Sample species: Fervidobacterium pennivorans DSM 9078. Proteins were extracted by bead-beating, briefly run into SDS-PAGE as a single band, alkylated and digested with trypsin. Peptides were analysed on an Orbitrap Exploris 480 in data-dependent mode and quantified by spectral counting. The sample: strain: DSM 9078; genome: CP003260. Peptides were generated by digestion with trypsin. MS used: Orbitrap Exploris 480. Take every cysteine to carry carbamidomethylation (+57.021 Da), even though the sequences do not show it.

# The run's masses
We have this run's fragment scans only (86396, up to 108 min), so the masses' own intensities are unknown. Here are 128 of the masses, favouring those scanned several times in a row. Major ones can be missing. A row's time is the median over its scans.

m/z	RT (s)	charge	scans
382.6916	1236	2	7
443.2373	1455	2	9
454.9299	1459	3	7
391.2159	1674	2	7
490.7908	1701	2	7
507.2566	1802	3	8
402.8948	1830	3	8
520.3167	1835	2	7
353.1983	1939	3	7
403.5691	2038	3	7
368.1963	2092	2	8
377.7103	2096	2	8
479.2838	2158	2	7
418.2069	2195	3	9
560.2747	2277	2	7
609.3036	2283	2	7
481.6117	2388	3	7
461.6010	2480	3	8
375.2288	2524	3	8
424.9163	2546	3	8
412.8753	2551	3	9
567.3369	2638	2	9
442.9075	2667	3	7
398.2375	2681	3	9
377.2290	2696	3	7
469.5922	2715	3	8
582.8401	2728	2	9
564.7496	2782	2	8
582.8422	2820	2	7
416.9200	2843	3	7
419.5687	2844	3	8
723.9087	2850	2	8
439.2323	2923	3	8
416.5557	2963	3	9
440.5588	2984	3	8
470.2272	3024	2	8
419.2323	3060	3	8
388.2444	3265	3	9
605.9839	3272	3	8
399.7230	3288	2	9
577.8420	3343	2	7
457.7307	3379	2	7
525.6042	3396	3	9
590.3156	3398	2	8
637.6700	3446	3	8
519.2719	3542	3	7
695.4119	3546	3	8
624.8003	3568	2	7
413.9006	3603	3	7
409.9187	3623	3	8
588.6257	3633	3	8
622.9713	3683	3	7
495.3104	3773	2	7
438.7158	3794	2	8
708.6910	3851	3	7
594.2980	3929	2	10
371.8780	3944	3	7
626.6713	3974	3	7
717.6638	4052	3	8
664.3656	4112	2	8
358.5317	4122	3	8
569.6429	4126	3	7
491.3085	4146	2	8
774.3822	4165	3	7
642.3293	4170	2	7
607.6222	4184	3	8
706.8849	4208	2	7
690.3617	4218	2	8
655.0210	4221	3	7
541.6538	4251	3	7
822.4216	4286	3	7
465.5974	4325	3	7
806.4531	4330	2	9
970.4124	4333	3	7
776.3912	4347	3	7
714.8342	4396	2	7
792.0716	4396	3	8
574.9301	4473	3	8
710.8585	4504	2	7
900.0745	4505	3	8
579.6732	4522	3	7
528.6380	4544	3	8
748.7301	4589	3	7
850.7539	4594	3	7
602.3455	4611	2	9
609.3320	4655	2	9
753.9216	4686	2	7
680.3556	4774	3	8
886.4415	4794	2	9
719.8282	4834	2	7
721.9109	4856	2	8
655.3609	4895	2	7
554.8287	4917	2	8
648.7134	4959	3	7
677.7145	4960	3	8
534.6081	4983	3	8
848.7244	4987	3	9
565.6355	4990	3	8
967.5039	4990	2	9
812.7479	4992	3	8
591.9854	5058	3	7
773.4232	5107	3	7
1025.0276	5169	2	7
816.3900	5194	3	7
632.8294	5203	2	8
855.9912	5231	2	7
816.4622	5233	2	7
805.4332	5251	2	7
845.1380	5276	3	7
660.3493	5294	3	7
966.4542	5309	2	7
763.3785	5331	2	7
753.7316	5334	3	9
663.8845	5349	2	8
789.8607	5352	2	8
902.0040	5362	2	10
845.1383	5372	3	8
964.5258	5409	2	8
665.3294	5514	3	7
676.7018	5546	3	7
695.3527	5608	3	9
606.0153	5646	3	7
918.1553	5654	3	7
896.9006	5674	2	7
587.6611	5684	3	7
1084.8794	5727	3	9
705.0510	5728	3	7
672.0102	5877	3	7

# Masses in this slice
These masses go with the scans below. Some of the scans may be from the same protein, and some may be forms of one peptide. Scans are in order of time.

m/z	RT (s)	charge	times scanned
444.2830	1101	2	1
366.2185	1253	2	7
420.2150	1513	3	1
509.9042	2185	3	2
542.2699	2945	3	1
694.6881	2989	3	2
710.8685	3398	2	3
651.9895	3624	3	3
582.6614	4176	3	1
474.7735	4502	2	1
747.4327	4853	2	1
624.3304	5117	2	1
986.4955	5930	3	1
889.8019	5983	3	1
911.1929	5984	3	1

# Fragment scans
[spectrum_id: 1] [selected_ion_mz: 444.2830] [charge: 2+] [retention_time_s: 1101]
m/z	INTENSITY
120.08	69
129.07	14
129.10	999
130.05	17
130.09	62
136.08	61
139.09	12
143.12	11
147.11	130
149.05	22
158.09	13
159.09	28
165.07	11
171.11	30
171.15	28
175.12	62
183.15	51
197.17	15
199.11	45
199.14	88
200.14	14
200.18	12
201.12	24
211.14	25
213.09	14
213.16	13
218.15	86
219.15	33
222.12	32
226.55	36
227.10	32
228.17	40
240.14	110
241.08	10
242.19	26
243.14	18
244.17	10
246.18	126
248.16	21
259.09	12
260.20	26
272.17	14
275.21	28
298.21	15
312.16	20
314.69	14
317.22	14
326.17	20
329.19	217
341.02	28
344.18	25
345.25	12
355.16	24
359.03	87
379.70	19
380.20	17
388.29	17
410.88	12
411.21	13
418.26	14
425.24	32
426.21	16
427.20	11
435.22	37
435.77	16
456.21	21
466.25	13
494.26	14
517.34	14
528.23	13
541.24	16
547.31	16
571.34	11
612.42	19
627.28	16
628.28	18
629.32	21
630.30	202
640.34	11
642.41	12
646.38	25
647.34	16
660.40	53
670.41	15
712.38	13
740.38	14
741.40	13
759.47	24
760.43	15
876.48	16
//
Annotation: 129.10 y1-H2O, 130.09 y1-NH3, 147.11 y1, 200.14 y2-H2O, 201.12 y2-NH3, 218.15 y2, 242.19 b2, 314.69 y6-H2O²⁺, 418.26 y4, 435.77 prec-NH3²⁺, 547.31 y5, 646.38 y6, 670.41 b6, 759.47 y7
Ranking:
1) KIVESLAK	very likely
Protein: a variant or close relative of Probable glycine dehydrogenase (decarboxylating) subunit 1 (gcvPA, H9UCE7)

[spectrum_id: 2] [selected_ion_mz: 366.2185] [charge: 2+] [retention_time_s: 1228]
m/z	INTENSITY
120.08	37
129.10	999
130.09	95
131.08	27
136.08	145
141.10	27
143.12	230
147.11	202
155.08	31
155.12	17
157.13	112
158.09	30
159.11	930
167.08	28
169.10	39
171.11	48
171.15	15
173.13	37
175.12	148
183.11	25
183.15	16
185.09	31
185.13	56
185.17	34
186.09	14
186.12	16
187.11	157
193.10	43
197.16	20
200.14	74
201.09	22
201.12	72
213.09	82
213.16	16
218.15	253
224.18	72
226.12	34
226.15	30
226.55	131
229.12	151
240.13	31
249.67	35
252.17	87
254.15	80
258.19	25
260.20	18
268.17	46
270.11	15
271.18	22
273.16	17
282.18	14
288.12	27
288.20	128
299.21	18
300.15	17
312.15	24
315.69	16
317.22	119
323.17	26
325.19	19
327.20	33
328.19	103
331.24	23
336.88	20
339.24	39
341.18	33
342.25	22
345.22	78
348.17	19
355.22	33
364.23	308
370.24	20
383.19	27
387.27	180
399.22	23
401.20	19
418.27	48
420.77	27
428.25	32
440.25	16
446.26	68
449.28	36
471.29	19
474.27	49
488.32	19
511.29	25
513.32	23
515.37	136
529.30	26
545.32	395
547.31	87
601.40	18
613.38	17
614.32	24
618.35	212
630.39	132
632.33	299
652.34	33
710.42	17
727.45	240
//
Annotation: 129.10 y1-H2O, 130.09 y1-NH3, 147.11 y1, 157.13 a2, 185.13 b2, 201.12 y2-NH3, 218.15 y2, 331.24 y3, 383.19 b4-H2O, 401.20 b4, 418.27 y4, 529.30 y5-H2O, 547.31 y5, 618.35 y6
Ranking:
1) IAESLAK	very likely
Protein: Probable glycine dehydrogenase (decarboxylating) subunit 1 (gcvPA, H9UCE7)
Probable co-eluting peptide: AKGLPDKVIR [z=3] - 175.12 y1, 200.14 b2, 288.20 y2, 370.24 b4, 387.27 y3, 515.37 y4, 630.39 y5, 710.42 b7, 727.45 y6

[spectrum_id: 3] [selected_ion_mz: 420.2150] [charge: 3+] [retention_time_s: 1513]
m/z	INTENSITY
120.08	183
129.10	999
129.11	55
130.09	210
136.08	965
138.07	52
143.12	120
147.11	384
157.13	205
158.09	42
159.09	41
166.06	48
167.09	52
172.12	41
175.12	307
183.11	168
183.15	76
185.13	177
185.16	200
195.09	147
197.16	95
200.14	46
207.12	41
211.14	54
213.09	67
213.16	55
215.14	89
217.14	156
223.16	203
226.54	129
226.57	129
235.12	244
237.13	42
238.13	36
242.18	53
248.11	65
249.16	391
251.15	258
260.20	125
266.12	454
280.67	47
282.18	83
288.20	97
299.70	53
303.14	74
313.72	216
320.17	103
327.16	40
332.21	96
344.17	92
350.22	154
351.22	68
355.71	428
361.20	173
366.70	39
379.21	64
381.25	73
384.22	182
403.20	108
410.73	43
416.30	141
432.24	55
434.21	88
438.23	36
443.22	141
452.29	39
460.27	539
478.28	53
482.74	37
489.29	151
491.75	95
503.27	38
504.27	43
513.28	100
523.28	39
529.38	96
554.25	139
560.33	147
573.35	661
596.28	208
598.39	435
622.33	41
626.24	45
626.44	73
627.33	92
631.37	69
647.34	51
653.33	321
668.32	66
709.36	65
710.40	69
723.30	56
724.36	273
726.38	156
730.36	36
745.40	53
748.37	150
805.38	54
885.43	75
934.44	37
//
Annotation: 129.10 y1-H2O, 130.09 y1-NH3, 136.08 Y immonium, 147.11 y1, 242.18 y2-H2O, 249.16 a2, 260.20 y2, 434.21 y7-H2O²⁺, 443.22 y7²⁺, 482.74 y8-H2O²⁺, 491.75 y8²⁺, 730.36 y6-H2O, 748.37 y6, 885.43 y7
Ranking:
1) YIPHTEEEIK	very likely
Protein: Probable glycine dehydrogenase (decarboxylating) subunit 1 (gcvPA, H9UCE7)
Probable co-eluting peptide: HLVYNAAWRK [z=3] - 251.15 b2, 350.22 b3, 489.29 y3, 513.28 b4, 560.33 y4, 627.33 b5

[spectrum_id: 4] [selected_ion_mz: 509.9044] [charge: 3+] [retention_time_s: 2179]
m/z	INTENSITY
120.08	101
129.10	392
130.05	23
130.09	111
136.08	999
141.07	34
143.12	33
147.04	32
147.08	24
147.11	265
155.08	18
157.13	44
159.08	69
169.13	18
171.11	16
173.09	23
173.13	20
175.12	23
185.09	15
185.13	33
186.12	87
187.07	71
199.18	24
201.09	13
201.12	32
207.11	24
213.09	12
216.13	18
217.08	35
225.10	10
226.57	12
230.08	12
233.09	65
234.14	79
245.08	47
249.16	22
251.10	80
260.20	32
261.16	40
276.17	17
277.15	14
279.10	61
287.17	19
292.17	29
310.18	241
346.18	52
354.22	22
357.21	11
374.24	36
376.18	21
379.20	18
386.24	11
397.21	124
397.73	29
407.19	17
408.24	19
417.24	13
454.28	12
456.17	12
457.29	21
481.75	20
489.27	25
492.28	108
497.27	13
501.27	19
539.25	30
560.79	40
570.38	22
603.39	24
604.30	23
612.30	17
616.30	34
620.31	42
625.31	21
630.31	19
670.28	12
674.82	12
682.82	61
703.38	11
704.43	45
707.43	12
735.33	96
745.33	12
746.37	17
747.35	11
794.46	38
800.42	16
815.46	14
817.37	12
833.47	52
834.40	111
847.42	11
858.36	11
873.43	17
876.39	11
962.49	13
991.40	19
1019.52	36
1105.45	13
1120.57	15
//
Annotation: 129.10 y1-H2O, 130.09 y1-NH3, 136.08 Y immonium, 141.07 int. TG-H2O, 147.11 y1, 159.08 int. TG, 186.12 int. GK, 217.08 int. DE-CO, 230.08 int. DN, 245.08 int. DE, 251.10 a2, 260.20 y2, 279.10 b2, 287.17 int. TGK, 357.21 y3-NH3, 374.24 y3, 386.24 int. TGKV, 481.75 y8²⁺, 489.27 y4, 560.79 y10²⁺, 616.30 y11-H2O²⁺, 620.31 y5, 625.31 y11²⁺, 682.82 y12²⁺, 735.33 y6, 817.37 y7-NH3, 834.40 y7, 962.49 y8, 1019.52 y9, 1120.57 y10
Ranking:
1) YDETGKVDMDNLK	near certain
Protein: Probable glycine dehydrogenase (decarboxylating) subunit 1 (gcvPA, H9UCE7)

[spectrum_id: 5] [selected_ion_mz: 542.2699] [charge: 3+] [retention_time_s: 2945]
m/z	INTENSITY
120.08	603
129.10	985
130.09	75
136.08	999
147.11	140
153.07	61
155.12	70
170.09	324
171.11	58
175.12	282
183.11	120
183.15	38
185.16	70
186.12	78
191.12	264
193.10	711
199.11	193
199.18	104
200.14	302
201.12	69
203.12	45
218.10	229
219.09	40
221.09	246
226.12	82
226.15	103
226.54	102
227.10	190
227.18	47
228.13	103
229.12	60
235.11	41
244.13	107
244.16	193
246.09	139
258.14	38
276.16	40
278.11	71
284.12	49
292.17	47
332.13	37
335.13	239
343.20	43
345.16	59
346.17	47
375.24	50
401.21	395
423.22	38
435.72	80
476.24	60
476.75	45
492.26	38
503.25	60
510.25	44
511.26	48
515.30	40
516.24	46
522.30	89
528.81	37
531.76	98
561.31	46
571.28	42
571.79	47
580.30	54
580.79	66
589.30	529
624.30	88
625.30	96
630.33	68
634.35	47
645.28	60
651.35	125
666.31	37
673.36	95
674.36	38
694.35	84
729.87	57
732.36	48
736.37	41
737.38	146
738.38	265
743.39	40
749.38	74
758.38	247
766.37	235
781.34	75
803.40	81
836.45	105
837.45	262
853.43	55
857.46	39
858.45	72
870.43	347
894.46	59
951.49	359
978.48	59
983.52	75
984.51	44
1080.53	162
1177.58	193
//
Annotation: 120.08 F immonium, 136.08 Y immonium, 175.12 y1, 193.10 a2, 221.09 b2, 284.12 int. PEG, 335.13 b3, 375.24 y3, 522.30 y4, 531.76 y9-H2O²⁺, 589.30 y10²⁺, 651.35 y5, 694.35 y12-NH3²⁺, 766.37 y6, 894.46 y7, 951.49 y8, 1080.53 y9, 1177.58 y10
Ranking:
1) GYNIPEGKDEFTVR	near certain
Protein: Probable glycine dehydrogenase (decarboxylating) subunit 1 (gcvPA, H9UCE7)

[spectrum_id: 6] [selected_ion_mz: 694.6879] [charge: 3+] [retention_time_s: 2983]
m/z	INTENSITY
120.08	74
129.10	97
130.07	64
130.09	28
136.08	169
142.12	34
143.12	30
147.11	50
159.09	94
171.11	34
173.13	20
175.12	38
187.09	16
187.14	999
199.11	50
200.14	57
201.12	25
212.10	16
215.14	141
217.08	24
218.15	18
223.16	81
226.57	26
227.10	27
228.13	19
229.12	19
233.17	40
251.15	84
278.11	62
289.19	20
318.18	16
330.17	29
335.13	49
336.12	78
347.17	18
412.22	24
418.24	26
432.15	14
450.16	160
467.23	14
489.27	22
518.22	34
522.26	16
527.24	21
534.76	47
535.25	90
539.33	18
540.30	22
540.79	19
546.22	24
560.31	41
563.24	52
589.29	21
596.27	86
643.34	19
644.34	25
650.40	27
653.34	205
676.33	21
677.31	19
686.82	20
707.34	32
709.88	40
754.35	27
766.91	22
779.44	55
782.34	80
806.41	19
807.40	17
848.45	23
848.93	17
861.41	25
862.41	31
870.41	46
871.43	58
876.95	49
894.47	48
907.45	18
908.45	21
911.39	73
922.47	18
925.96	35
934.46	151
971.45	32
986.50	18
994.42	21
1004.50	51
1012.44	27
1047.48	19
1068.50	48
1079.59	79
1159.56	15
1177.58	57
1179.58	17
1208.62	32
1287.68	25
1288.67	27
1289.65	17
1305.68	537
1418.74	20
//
Annotation: 120.08 F immonium, 129.10 y1-H2O, 130.09 y1-NH3, 136.08 Y immonium, 147.11 y1, 173.13 int. TV-CO, 187.14 a2, 199.11 int. PE-CO, 200.14 int. NI-CO, 201.12 int. TV, 215.14 b2, 227.10 int. PE, 228.13 int. NI, 229.12 int. ID, 278.11 int. YN, 330.17 b3, 335.13 int. GYN, 336.12 int. DGY, 412.22 int. PEGK, 450.16 int. DGYN, 527.24 int. PEGKD, 540.30 y9²⁺, 644.34 y11-H2O²⁺, 650.40 y5, 653.34 y11²⁺, 709.88 y12²⁺, 766.91 y13²⁺, 779.44 y6, 848.45 y14²⁺, 876.95 y15²⁺, 894.47 y7, 925.96 y16-NH3²⁺, 934.46 y16²⁺, 1079.59 y9, 1208.62 y10, 1287.68 y11-H2O, 1305.68 y11
Ranking:
1) TIDGYNIPEGKDEFTVRK	near certain
Protein: Probable glycine dehydrogenase (decarboxylating) subunit 1 (gcvPA, H9UCE7)
Probable co-eluting peptide: HISEEWETPTYM(ox)AAEAAK [z=3] - 218.15 y2, 251.15 b2, 289.19 y3, 467.23 b4, 489.27 y5, 560.31 y6, 596.27 b5, 707.34 y7, 870.41 y8, 911.39 b7, 971.45 y9, 1012.44 b8, 1068.50 y10

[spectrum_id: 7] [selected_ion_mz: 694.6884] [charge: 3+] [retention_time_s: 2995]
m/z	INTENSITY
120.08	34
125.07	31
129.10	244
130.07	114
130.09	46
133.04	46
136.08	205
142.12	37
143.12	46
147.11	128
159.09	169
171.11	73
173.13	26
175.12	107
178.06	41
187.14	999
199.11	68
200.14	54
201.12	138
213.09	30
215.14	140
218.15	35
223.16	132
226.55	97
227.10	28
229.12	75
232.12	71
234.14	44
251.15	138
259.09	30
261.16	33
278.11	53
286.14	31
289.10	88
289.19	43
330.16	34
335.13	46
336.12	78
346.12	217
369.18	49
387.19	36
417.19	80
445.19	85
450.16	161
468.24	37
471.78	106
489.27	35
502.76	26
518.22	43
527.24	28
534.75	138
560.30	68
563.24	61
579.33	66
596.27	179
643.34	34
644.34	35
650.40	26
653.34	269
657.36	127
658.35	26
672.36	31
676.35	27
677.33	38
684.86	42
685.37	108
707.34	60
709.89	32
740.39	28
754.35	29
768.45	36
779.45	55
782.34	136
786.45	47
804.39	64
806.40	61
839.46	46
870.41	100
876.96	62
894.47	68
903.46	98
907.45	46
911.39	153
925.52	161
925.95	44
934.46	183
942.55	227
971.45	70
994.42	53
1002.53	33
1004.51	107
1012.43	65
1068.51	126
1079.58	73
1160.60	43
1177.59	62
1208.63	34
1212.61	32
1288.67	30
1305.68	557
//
Same precursor as scan 6 and at about the same time. Shared peaks include scan 6's y7, y9, y10, y11, y11²⁺, y12²⁺, y15²⁺ and y16²⁺.
Annotation: 120.08 F immonium, 129.10 y1-H2O, 130.09 y1-NH3, 136.08 Y immonium, 147.11 y1, 187.14 a2, 215.14 b2, 286.14 int. IDG, 330.16 b3, 335.13 int. GYN, 336.12 int. DGY, 369.18 b4-H2O, 387.19 b4, 450.16 int. DGYN, 527.24 int. PEGKD, 644.34 y11-H2O²⁺, 650.40 y5, 653.34 y11²⁺, 709.89 y12²⁺, 779.45 y6, 876.96 y15²⁺, 894.47 y7, 925.95 y16-NH3²⁺, 934.46 y16²⁺, 1079.58 y9, 1208.63 y10, 1305.68 y11
Ranking:
1) TIDGYNIPEGKDEFTVRK	near certain
Protein: Probable glycine dehydrogenase (decarboxylating) subunit 1 (gcvPA, H9UCE7)
Probable co-eluting peptide: HISEEWETPTYM(ox)AAEAAK [z=3] - 218.15 y2, 251.15 b2, 289.19 y3, 489.27 y5, 560.30 y6, 596.27 b5, 707.34 y7, 870.41 y8, 911.39 b7, 971.45 y9, 1012.43 b8, 1068.51 y10

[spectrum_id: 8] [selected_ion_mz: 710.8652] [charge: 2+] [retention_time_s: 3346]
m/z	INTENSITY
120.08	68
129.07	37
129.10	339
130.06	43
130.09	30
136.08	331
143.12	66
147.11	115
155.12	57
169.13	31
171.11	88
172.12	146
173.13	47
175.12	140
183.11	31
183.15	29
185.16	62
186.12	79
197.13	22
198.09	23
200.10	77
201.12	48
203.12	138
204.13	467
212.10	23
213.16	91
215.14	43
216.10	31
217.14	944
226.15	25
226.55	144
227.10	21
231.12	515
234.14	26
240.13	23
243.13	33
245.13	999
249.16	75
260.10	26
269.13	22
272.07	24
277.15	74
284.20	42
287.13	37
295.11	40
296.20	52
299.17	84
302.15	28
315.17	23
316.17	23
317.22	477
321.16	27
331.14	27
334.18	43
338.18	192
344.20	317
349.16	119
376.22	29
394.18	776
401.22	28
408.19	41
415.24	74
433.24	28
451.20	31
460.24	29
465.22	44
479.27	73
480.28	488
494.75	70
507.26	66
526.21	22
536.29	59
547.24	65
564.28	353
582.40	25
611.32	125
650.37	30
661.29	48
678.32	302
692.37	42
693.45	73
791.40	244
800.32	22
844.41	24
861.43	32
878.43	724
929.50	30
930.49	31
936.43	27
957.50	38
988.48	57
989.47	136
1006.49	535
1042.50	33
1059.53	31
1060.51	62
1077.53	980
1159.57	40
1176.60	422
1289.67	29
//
Annotation: 136.08 Y immonium, 143.12 int. VA-CO, 171.11 int. VA, 173.13 int. SI-CO, 175.12 y1, 183.11 int. SI-H2O, 185.16 int. LV-CO, 198.09 int. QS-H2O, 200.10 int. AQ, 201.12 int. SI, 212.10 int. NP, 213.16 int. LV, 216.10 int. QS, 217.14 a2, 227.10 int. PE, 245.13 b2, 269.13 int. AQS-H2O, 284.20 int. LVA, 287.13 int. AQS, 299.17 int. VAQ, 315.17 int. SIN, 321.16 y2-NH3, 338.18 y2, 344.20 b3, 415.24 b4, 494.75 y8-H2O²⁺, 564.28 y4, 661.29 y5-NH3, 678.32 y5, 791.40 y6, 878.43 y7, 988.48 y8-H2O, 989.47 y8-NH3, 1006.49 y8, 1059.53 y9-H2O, 1060.51 y9-NH3, 1077.53 y9, 1159.57 y10-NH3, 1176.60 y10, 1289.67 y11
Ranking:
1) MLVAQSINPEYR	near certain
Protein: Probable glycine dehydrogenase (decarboxylating) subunit 1 (gcvPA, H9UCE7)

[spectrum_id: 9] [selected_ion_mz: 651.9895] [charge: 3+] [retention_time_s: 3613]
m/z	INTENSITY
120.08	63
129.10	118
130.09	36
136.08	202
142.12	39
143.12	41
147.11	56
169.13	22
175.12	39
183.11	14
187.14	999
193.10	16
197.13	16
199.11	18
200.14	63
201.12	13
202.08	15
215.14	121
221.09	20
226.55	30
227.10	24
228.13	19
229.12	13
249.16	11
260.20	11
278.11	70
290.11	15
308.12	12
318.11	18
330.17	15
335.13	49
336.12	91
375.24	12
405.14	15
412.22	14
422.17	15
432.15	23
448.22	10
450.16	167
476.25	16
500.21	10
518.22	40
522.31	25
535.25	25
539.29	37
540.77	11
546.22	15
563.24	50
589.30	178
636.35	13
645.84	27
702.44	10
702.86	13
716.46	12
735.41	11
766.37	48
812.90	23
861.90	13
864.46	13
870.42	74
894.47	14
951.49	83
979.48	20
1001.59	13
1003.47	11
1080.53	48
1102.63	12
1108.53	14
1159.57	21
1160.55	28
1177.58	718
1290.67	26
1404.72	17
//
Compared with scan 6, the neutral mass is about 128.10 Da lighter. Shared peaks include scan 6's b2 and b3. Moved by the same mass, divided by the ion's charge: scan 6's y5 to 522.31 (y4 here), y7 to 766.37 (y6 here), y9 to 951.49 (y8 here), y9²⁺ to 476.25 (y8²⁺ here), y10 to 1080.53 (y9 here).
Annotation: 120.08 F immonium, 136.08 Y immonium, 175.12 y1, 183.11 int. TV-H2O, 187.14 a2, 193.10 int. GY-CO, 197.13 b2-H2O, 199.11 int. PE-CO, 200.14 int. NI-CO, 201.12 int. TV, 215.14 b2, 221.09 int. GY, 227.10 int. PE, 228.13 int. NI, 229.12 int. ID, 278.11 int. YN, 330.17 b3, 335.13 int. GYN, 336.12 int. DGY, 375.24 y3, 412.22 int. PEGK, 448.22 int. GYNI, 450.16 int. DGYN, 476.25 y8²⁺, 522.31 y4, 540.77 y9²⁺, 589.30 y10²⁺, 645.84 y11²⁺, 702.86 y12²⁺, 766.37 y6, 812.90 y14²⁺, 861.90 y15-NH3²⁺, 870.42 y15²⁺, 894.47 y7, 951.49 y8, 1003.47 b9, 1080.53 y9, 1159.57 y10-H2O, 1160.55 y10-NH3, 1177.58 y10, 1290.67 y11, 1404.72 y12
Ranking:
1) TIDGYNIPEGKDEFTVR	near certain
Protein: Probable glycine dehydrogenase (decarboxylating) subunit 1 (gcvPA, H9UCE7)
Probable co-eluting peptide: GIRPDPVEDEKIETLLK [z=3] - 147.11 y1, 260.20 y2, 539.29 b5, 636.35 b6, 716.46 y6, 735.41 b7, 864.46 b8, 979.48 b9, 1108.53 b10

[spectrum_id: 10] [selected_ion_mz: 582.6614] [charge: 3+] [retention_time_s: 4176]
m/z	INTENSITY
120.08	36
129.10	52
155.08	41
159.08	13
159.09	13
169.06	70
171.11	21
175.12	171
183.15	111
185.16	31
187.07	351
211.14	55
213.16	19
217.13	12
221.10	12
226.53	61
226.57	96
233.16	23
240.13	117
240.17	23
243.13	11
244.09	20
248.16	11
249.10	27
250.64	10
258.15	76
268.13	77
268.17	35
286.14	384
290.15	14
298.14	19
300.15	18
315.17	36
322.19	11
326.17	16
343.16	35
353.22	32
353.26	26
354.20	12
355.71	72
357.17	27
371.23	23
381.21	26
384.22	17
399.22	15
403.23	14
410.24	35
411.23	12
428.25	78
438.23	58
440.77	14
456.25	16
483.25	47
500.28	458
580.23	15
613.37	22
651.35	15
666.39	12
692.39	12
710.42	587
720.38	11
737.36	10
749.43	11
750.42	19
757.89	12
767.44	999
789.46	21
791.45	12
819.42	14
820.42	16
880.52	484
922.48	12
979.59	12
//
Annotation: 155.08 int. GP, 159.08 int. EG-CO, 169.06 int. EG-H2O, 171.11 int. GI, 175.12 y1, 183.15 int. PI-CO, 187.07 int. EG, 211.14 int. PI, 240.13 int. KE-H2O, 250.64 y4²⁺, 258.15 int. KE, 268.17 int. LGP, 290.15 y2, 300.15 int. EGI, 315.17 int. KEG, 326.17 int. PID, 355.71 y6²⁺, 384.22 y7²⁺, 403.23 y3, 428.25 int. KEGI, 440.77 y8²⁺, 483.25 y4-NH3, 500.28 y4, 613.37 y5, 710.42 y6, 749.43 y7-H2O, 750.42 y7-NH3, 767.44 y7, 880.52 y8
Ranking:
1) HAMVKEGILGPIPIDR	near certain
Protein: a variant or close relative of Probable glycine dehydrogenase (decarboxylating) subunit 1 (gcvPA, H9UCE7)

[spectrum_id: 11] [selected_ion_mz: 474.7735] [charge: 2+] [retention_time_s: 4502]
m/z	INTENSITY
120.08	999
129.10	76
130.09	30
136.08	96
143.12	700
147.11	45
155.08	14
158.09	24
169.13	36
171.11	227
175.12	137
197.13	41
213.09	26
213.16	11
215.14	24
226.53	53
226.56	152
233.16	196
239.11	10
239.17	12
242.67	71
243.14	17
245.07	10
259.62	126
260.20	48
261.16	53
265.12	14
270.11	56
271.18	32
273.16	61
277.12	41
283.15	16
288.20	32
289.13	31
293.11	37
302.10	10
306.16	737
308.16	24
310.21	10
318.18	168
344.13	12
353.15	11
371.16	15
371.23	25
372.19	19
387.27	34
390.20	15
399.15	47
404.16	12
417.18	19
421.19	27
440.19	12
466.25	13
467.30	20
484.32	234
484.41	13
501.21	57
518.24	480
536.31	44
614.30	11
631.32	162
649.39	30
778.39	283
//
Annotation: 120.08 F immonium, 129.10 y1-H2O, 130.09 y1-NH3, 143.12 a2, 147.11 y1, 171.11 b2, 260.20 y2, 371.23 y3-H2O, 372.19 int. EIF-H2O, 390.20 int. EIF, 466.25 prec-NH3²⁺, 536.31 y4, 649.39 y5
Ranking:
1) GIEIFEIK	likely
Protein: Probable glycine dehydrogenase (decarboxylating) subunit 1 (gcvPA, H9UCE7), if the peptide is right

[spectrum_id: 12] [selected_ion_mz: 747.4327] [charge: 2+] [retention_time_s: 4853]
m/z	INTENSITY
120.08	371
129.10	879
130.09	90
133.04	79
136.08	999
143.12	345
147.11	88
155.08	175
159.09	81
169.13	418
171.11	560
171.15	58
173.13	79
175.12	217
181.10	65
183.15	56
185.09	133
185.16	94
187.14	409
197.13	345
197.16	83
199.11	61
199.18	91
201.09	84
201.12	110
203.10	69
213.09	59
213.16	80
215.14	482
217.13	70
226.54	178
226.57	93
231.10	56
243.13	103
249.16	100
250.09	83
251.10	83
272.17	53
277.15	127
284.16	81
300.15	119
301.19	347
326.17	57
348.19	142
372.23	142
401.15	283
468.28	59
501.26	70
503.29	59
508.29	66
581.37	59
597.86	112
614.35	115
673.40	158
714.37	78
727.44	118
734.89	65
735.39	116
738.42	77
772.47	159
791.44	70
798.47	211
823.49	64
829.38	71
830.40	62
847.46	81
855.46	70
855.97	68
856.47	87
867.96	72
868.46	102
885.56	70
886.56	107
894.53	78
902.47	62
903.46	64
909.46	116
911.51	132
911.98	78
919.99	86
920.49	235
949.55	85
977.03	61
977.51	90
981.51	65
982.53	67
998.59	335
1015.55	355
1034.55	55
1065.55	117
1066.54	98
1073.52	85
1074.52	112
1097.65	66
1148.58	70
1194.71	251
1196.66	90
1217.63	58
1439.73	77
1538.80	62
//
Annotation: 129.10 y1-H2O, 130.09 y1-NH3, 143.12 a2, 147.11 y1, 171.11 b2, 284.16 y3-NH3, 300.15 b3, 301.19 y3, 326.17 int. EPV, 372.23 y4, 501.26 y5, 581.37 int. PVSLAL, 597.86 y12²⁺, 614.35 y6, 727.44 y7, 738.42 prec-H2O²⁺, 798.47 y8, 894.53 y9-NH3, 998.59 y10, 1097.65 y11, 1194.71 y12
Ranking:
1) VAEPVSLALLEAPGK	near certain
Protein: Probable glycine dehydrogenase (decarboxylating) subunit 1 (gcvPA, H9UCE7)

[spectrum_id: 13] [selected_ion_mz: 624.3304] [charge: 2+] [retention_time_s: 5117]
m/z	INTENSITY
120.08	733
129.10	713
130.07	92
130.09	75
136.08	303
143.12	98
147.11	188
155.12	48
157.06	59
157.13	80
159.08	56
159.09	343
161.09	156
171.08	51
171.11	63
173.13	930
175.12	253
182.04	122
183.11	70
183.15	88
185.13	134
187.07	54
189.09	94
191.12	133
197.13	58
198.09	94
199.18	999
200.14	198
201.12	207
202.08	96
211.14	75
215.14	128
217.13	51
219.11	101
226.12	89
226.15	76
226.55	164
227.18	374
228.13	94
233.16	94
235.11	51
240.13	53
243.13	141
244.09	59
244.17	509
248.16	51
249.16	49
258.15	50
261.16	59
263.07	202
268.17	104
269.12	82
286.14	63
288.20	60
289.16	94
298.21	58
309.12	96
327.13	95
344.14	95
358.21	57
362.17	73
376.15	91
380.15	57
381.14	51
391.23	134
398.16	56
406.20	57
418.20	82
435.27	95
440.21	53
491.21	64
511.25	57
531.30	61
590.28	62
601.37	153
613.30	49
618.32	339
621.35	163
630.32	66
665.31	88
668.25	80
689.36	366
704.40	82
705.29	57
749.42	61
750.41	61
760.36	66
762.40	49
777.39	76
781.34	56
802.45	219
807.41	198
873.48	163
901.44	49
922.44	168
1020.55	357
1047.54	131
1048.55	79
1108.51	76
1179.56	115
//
Annotation: 120.08 F immonium, 129.10 y1-H2O, 130.09 y1-NH3, 147.11 y1, 173.13 a2, 183.11 b2-H2O, 201.12 b2, 226.15 y2-H2O, 244.17 y2, 344.14 int. IDD, 362.17 int. FVD, 491.21 int. DDLF, 704.40 y6, 1047.54 y9
Ranking:
1) SIDDLFVDVPK	toss-up
Protein: Probable glycine dehydrogenase (decarboxylating) subunit 1 (gcvPA, H9UCE7), if the peptide is right

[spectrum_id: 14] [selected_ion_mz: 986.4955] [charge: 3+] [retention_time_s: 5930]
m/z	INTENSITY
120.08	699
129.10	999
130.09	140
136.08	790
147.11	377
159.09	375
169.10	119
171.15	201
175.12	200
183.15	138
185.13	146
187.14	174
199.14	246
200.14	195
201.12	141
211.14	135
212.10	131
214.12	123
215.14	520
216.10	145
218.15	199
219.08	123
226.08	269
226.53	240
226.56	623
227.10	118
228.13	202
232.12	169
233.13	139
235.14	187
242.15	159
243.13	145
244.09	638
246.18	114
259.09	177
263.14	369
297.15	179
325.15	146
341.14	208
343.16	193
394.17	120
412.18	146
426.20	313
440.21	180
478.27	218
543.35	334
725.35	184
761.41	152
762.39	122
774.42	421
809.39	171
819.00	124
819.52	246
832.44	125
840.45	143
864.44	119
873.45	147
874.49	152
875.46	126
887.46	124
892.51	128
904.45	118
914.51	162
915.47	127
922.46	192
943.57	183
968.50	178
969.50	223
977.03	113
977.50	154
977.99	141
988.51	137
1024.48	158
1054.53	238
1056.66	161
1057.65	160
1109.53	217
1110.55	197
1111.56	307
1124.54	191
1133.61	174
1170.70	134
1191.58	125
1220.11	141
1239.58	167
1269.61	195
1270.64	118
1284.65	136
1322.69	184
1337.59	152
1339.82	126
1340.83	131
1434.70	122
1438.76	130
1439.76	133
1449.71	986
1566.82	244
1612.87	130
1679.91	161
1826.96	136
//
Annotation: 120.08 F immonium, 129.10 y1-H2O, 130.09 y1-NH3, 136.08 Y immonium, 147.11 y1, 215.14 y4-NH3²⁺, 216.10 a2, 226.08 b2-H2O, 228.13 int. AGV, 242.15 int. LGA, 244.09 b2, 246.18 y2, 325.15 b3-H2O, 341.14 int. PEN, 343.16 b3, 412.18 b4-H2O, 426.20 int. VYY, 440.21 int. PENV, 543.35 y5, 840.45 y15²⁺, 1133.61 y20²⁺, 1438.76 y12, 1439.76 y12 M+1, 1566.82 y14, 1679.91 y15, 1826.96 y16
Ranking:
1) ENVSFDPENVFLGAGVYYHYIPTVVK	very likely
Protein: Probable glycine dehydrogenase (decarboxylating) subunit 1 (gcvPA, H9UCE7)

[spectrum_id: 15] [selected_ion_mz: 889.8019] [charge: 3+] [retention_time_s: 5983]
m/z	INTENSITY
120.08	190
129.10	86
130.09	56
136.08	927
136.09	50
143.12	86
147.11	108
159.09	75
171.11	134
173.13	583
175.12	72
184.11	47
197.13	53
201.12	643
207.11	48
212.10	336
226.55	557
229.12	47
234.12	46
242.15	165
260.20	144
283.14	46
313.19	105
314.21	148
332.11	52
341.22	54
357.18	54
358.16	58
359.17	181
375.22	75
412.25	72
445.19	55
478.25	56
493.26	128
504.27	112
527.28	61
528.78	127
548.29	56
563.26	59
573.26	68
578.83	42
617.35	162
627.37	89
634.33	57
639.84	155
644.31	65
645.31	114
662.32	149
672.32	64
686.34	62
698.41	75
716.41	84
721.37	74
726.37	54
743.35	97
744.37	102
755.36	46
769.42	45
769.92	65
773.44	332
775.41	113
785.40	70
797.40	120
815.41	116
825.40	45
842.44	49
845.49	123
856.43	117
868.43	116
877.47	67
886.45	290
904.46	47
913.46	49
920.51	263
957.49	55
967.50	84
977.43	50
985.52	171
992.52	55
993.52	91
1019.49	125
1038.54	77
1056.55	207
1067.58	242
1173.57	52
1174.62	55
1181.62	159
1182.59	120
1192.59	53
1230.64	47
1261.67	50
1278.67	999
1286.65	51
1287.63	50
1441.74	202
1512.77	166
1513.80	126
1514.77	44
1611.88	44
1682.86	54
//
Annotation: 120.08 F immonium, 129.10 y1-H2O, 130.09 y1-NH3, 136.08 Y immonium, 143.12 int. VA-CO, 147.11 y1, 171.11 int. VA, 173.13 a2, 184.11 int. PN-CO, 201.12 b2, 212.10 int. PN, 229.12 int. DL, 242.15 int. VAA, 260.20 y2, 313.19 int. AAVA, 314.21 b3, 332.11 int. SED, 341.22 int. VAAV, 357.18 int. DVAA, 358.16 int. IED, 359.17 int. PNF, 375.22 y3, 445.19 int. LSED, 504.27 y4, 563.26 int. PNFFG, 617.35 y5, 639.84 y11²⁺, 645.31 b6, 662.32 int. PNFFGV, 698.41 y6-H2O, 716.41 y6, 721.37 y12²⁺, 726.37 b7-H2O, 744.37 b7, 773.44 y7, 785.40 y22³⁺, 797.40 b8-H2O, 815.41 b8, 868.43 b9-H2O, 886.45 b9, 920.51 y8, 967.50 b10-H2O, 985.52 b10, 1038.54 b11-H2O, 1056.55 b11, 1067.58 y9, 1181.62 y10, 1278.67 y11, 1441.74 y12, 1512.77 y13, 1682.86 y15
Ranking:
1) SLLSEDVAAVAVAYPNFFGVIEDLK	near certain
Protein: Probable glycine dehydrogenase (decarboxylating) subunit 1 (gcvPA, H9UCE7)

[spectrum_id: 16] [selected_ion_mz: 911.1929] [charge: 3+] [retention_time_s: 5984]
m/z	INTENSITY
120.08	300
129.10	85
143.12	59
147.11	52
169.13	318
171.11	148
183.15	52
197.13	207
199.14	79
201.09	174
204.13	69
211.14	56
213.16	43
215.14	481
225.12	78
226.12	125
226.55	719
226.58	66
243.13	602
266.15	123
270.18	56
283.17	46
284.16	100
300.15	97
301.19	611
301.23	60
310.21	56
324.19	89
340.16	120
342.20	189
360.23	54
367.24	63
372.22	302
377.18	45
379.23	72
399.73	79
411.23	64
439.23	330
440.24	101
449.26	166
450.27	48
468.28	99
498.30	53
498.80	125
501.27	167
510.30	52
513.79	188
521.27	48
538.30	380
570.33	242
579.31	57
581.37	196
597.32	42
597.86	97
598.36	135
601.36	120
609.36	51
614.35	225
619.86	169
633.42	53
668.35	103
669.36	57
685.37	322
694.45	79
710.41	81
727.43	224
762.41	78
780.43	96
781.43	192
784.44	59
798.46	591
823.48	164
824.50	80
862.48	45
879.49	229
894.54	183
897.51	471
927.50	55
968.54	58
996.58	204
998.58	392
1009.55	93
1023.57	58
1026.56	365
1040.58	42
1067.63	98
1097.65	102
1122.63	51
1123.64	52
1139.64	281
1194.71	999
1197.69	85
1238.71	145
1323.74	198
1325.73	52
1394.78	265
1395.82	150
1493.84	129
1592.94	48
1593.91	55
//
Annotation: 120.08 F immonium, 129.10 y1-H2O, 143.12 int. VA-CO, 147.11 y1, 169.13 int. VP-CO, 171.11 int. VA, 197.13 int. VP, 199.14 int. VV, 201.09 int. AE, 204.13 y2, 213.16 int. IV, 215.14 a2, 225.12 b2-H2O, 226.12 int. PQ, 243.13 b2, 270.18 int. VVA, 283.17 y3-H2O, 284.16 y3-NH3, 300.15 int. VAE, 301.19 y3, 310.21 int. IVP, 324.19 b3-H2O, 340.16 int. PQN, 342.20 b3, 360.23 int. VFI, 372.22 y4, 439.23 int. VPQN, 468.28 int. PVSLA, 501.27 y5, 538.30 int. PQNVV, 581.37 int. PVSLAL, 597.32 y6-NH3, 597.86 y12²⁺, 598.36 y12²⁺ M+1, 614.35 y6, 685.37 int. PQNVVF, 710.41 y7-NH3, 727.43 y7, 762.41 b7-H2O, 780.43 b7, 879.49 b8, 894.54 y9-NH3, 998.58 y10, 1026.56 b9, 1097.65 y11, 1122.63 b10-NH3, 1123.64 b10-NH3 M+1, 1139.64 b10, 1194.71 y12, 1238.71 b11, 1323.74 y13, 1394.78 y14, 1493.84 y15, 1592.94 y16
Ranking:
1) EIVPQNVVFIVVAEPVSLALLEAPGK	toss-up
2) ELVPQNVVFIVVAEPVSLALLEAPGK	toss-up
The sequence fits with Ile and with Leu.
Protein: Probable glycine dehydrogenase (decarboxylating) subunit 1 (gcvPA, H9UCE7)

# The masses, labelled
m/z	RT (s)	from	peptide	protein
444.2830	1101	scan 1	KIVESLAK	a variant or close relative of gcvPA
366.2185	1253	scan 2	IAESLAK	gcvPA
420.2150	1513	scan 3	YIPHTEEEIK	gcvPA
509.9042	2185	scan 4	YDETGKVDMDNLK	gcvPA
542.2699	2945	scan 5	GYNIPEGKDEFTVR	gcvPA
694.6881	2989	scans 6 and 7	TIDGYNIPEGKDEFTVRK	gcvPA
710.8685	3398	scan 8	MLVAQSINPEYR	gcvPA
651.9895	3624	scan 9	TIDGYNIPEGKDEFTVR	gcvPA
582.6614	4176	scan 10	HAMVKEGILGPIPIDR	a variant or close relative of gcvPA
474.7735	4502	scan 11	GIEIFEIK (uncertain)	gcvPA, if the peptide is right
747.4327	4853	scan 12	VAEPVSLALLEAPGK	gcvPA
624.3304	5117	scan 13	SIDDLFVDVPK (uncertain)	gcvPA, if the peptide is right
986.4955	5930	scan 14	ENVSFDPENVFLGAGVYYHYIPTVVK	gcvPA
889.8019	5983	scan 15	SLLSEDVAAVAVAYPNFFGVIEDLK	gcvPA
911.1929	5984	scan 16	EIVPQNVVFIVVAEPVSLALLEAPGK (I or L uncertain)	gcvPA

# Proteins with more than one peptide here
- Scans 1, 2, 3, 4, 5, 6, 7, 8, 9, 10, 12, 14, 15 and 16: 13 peptides of Probable glycine dehydrogenase (decarboxylating) subunit 1 (gcvPA, H9UCE7) or of its close relatives. Scans 11 and 13 may belong here too.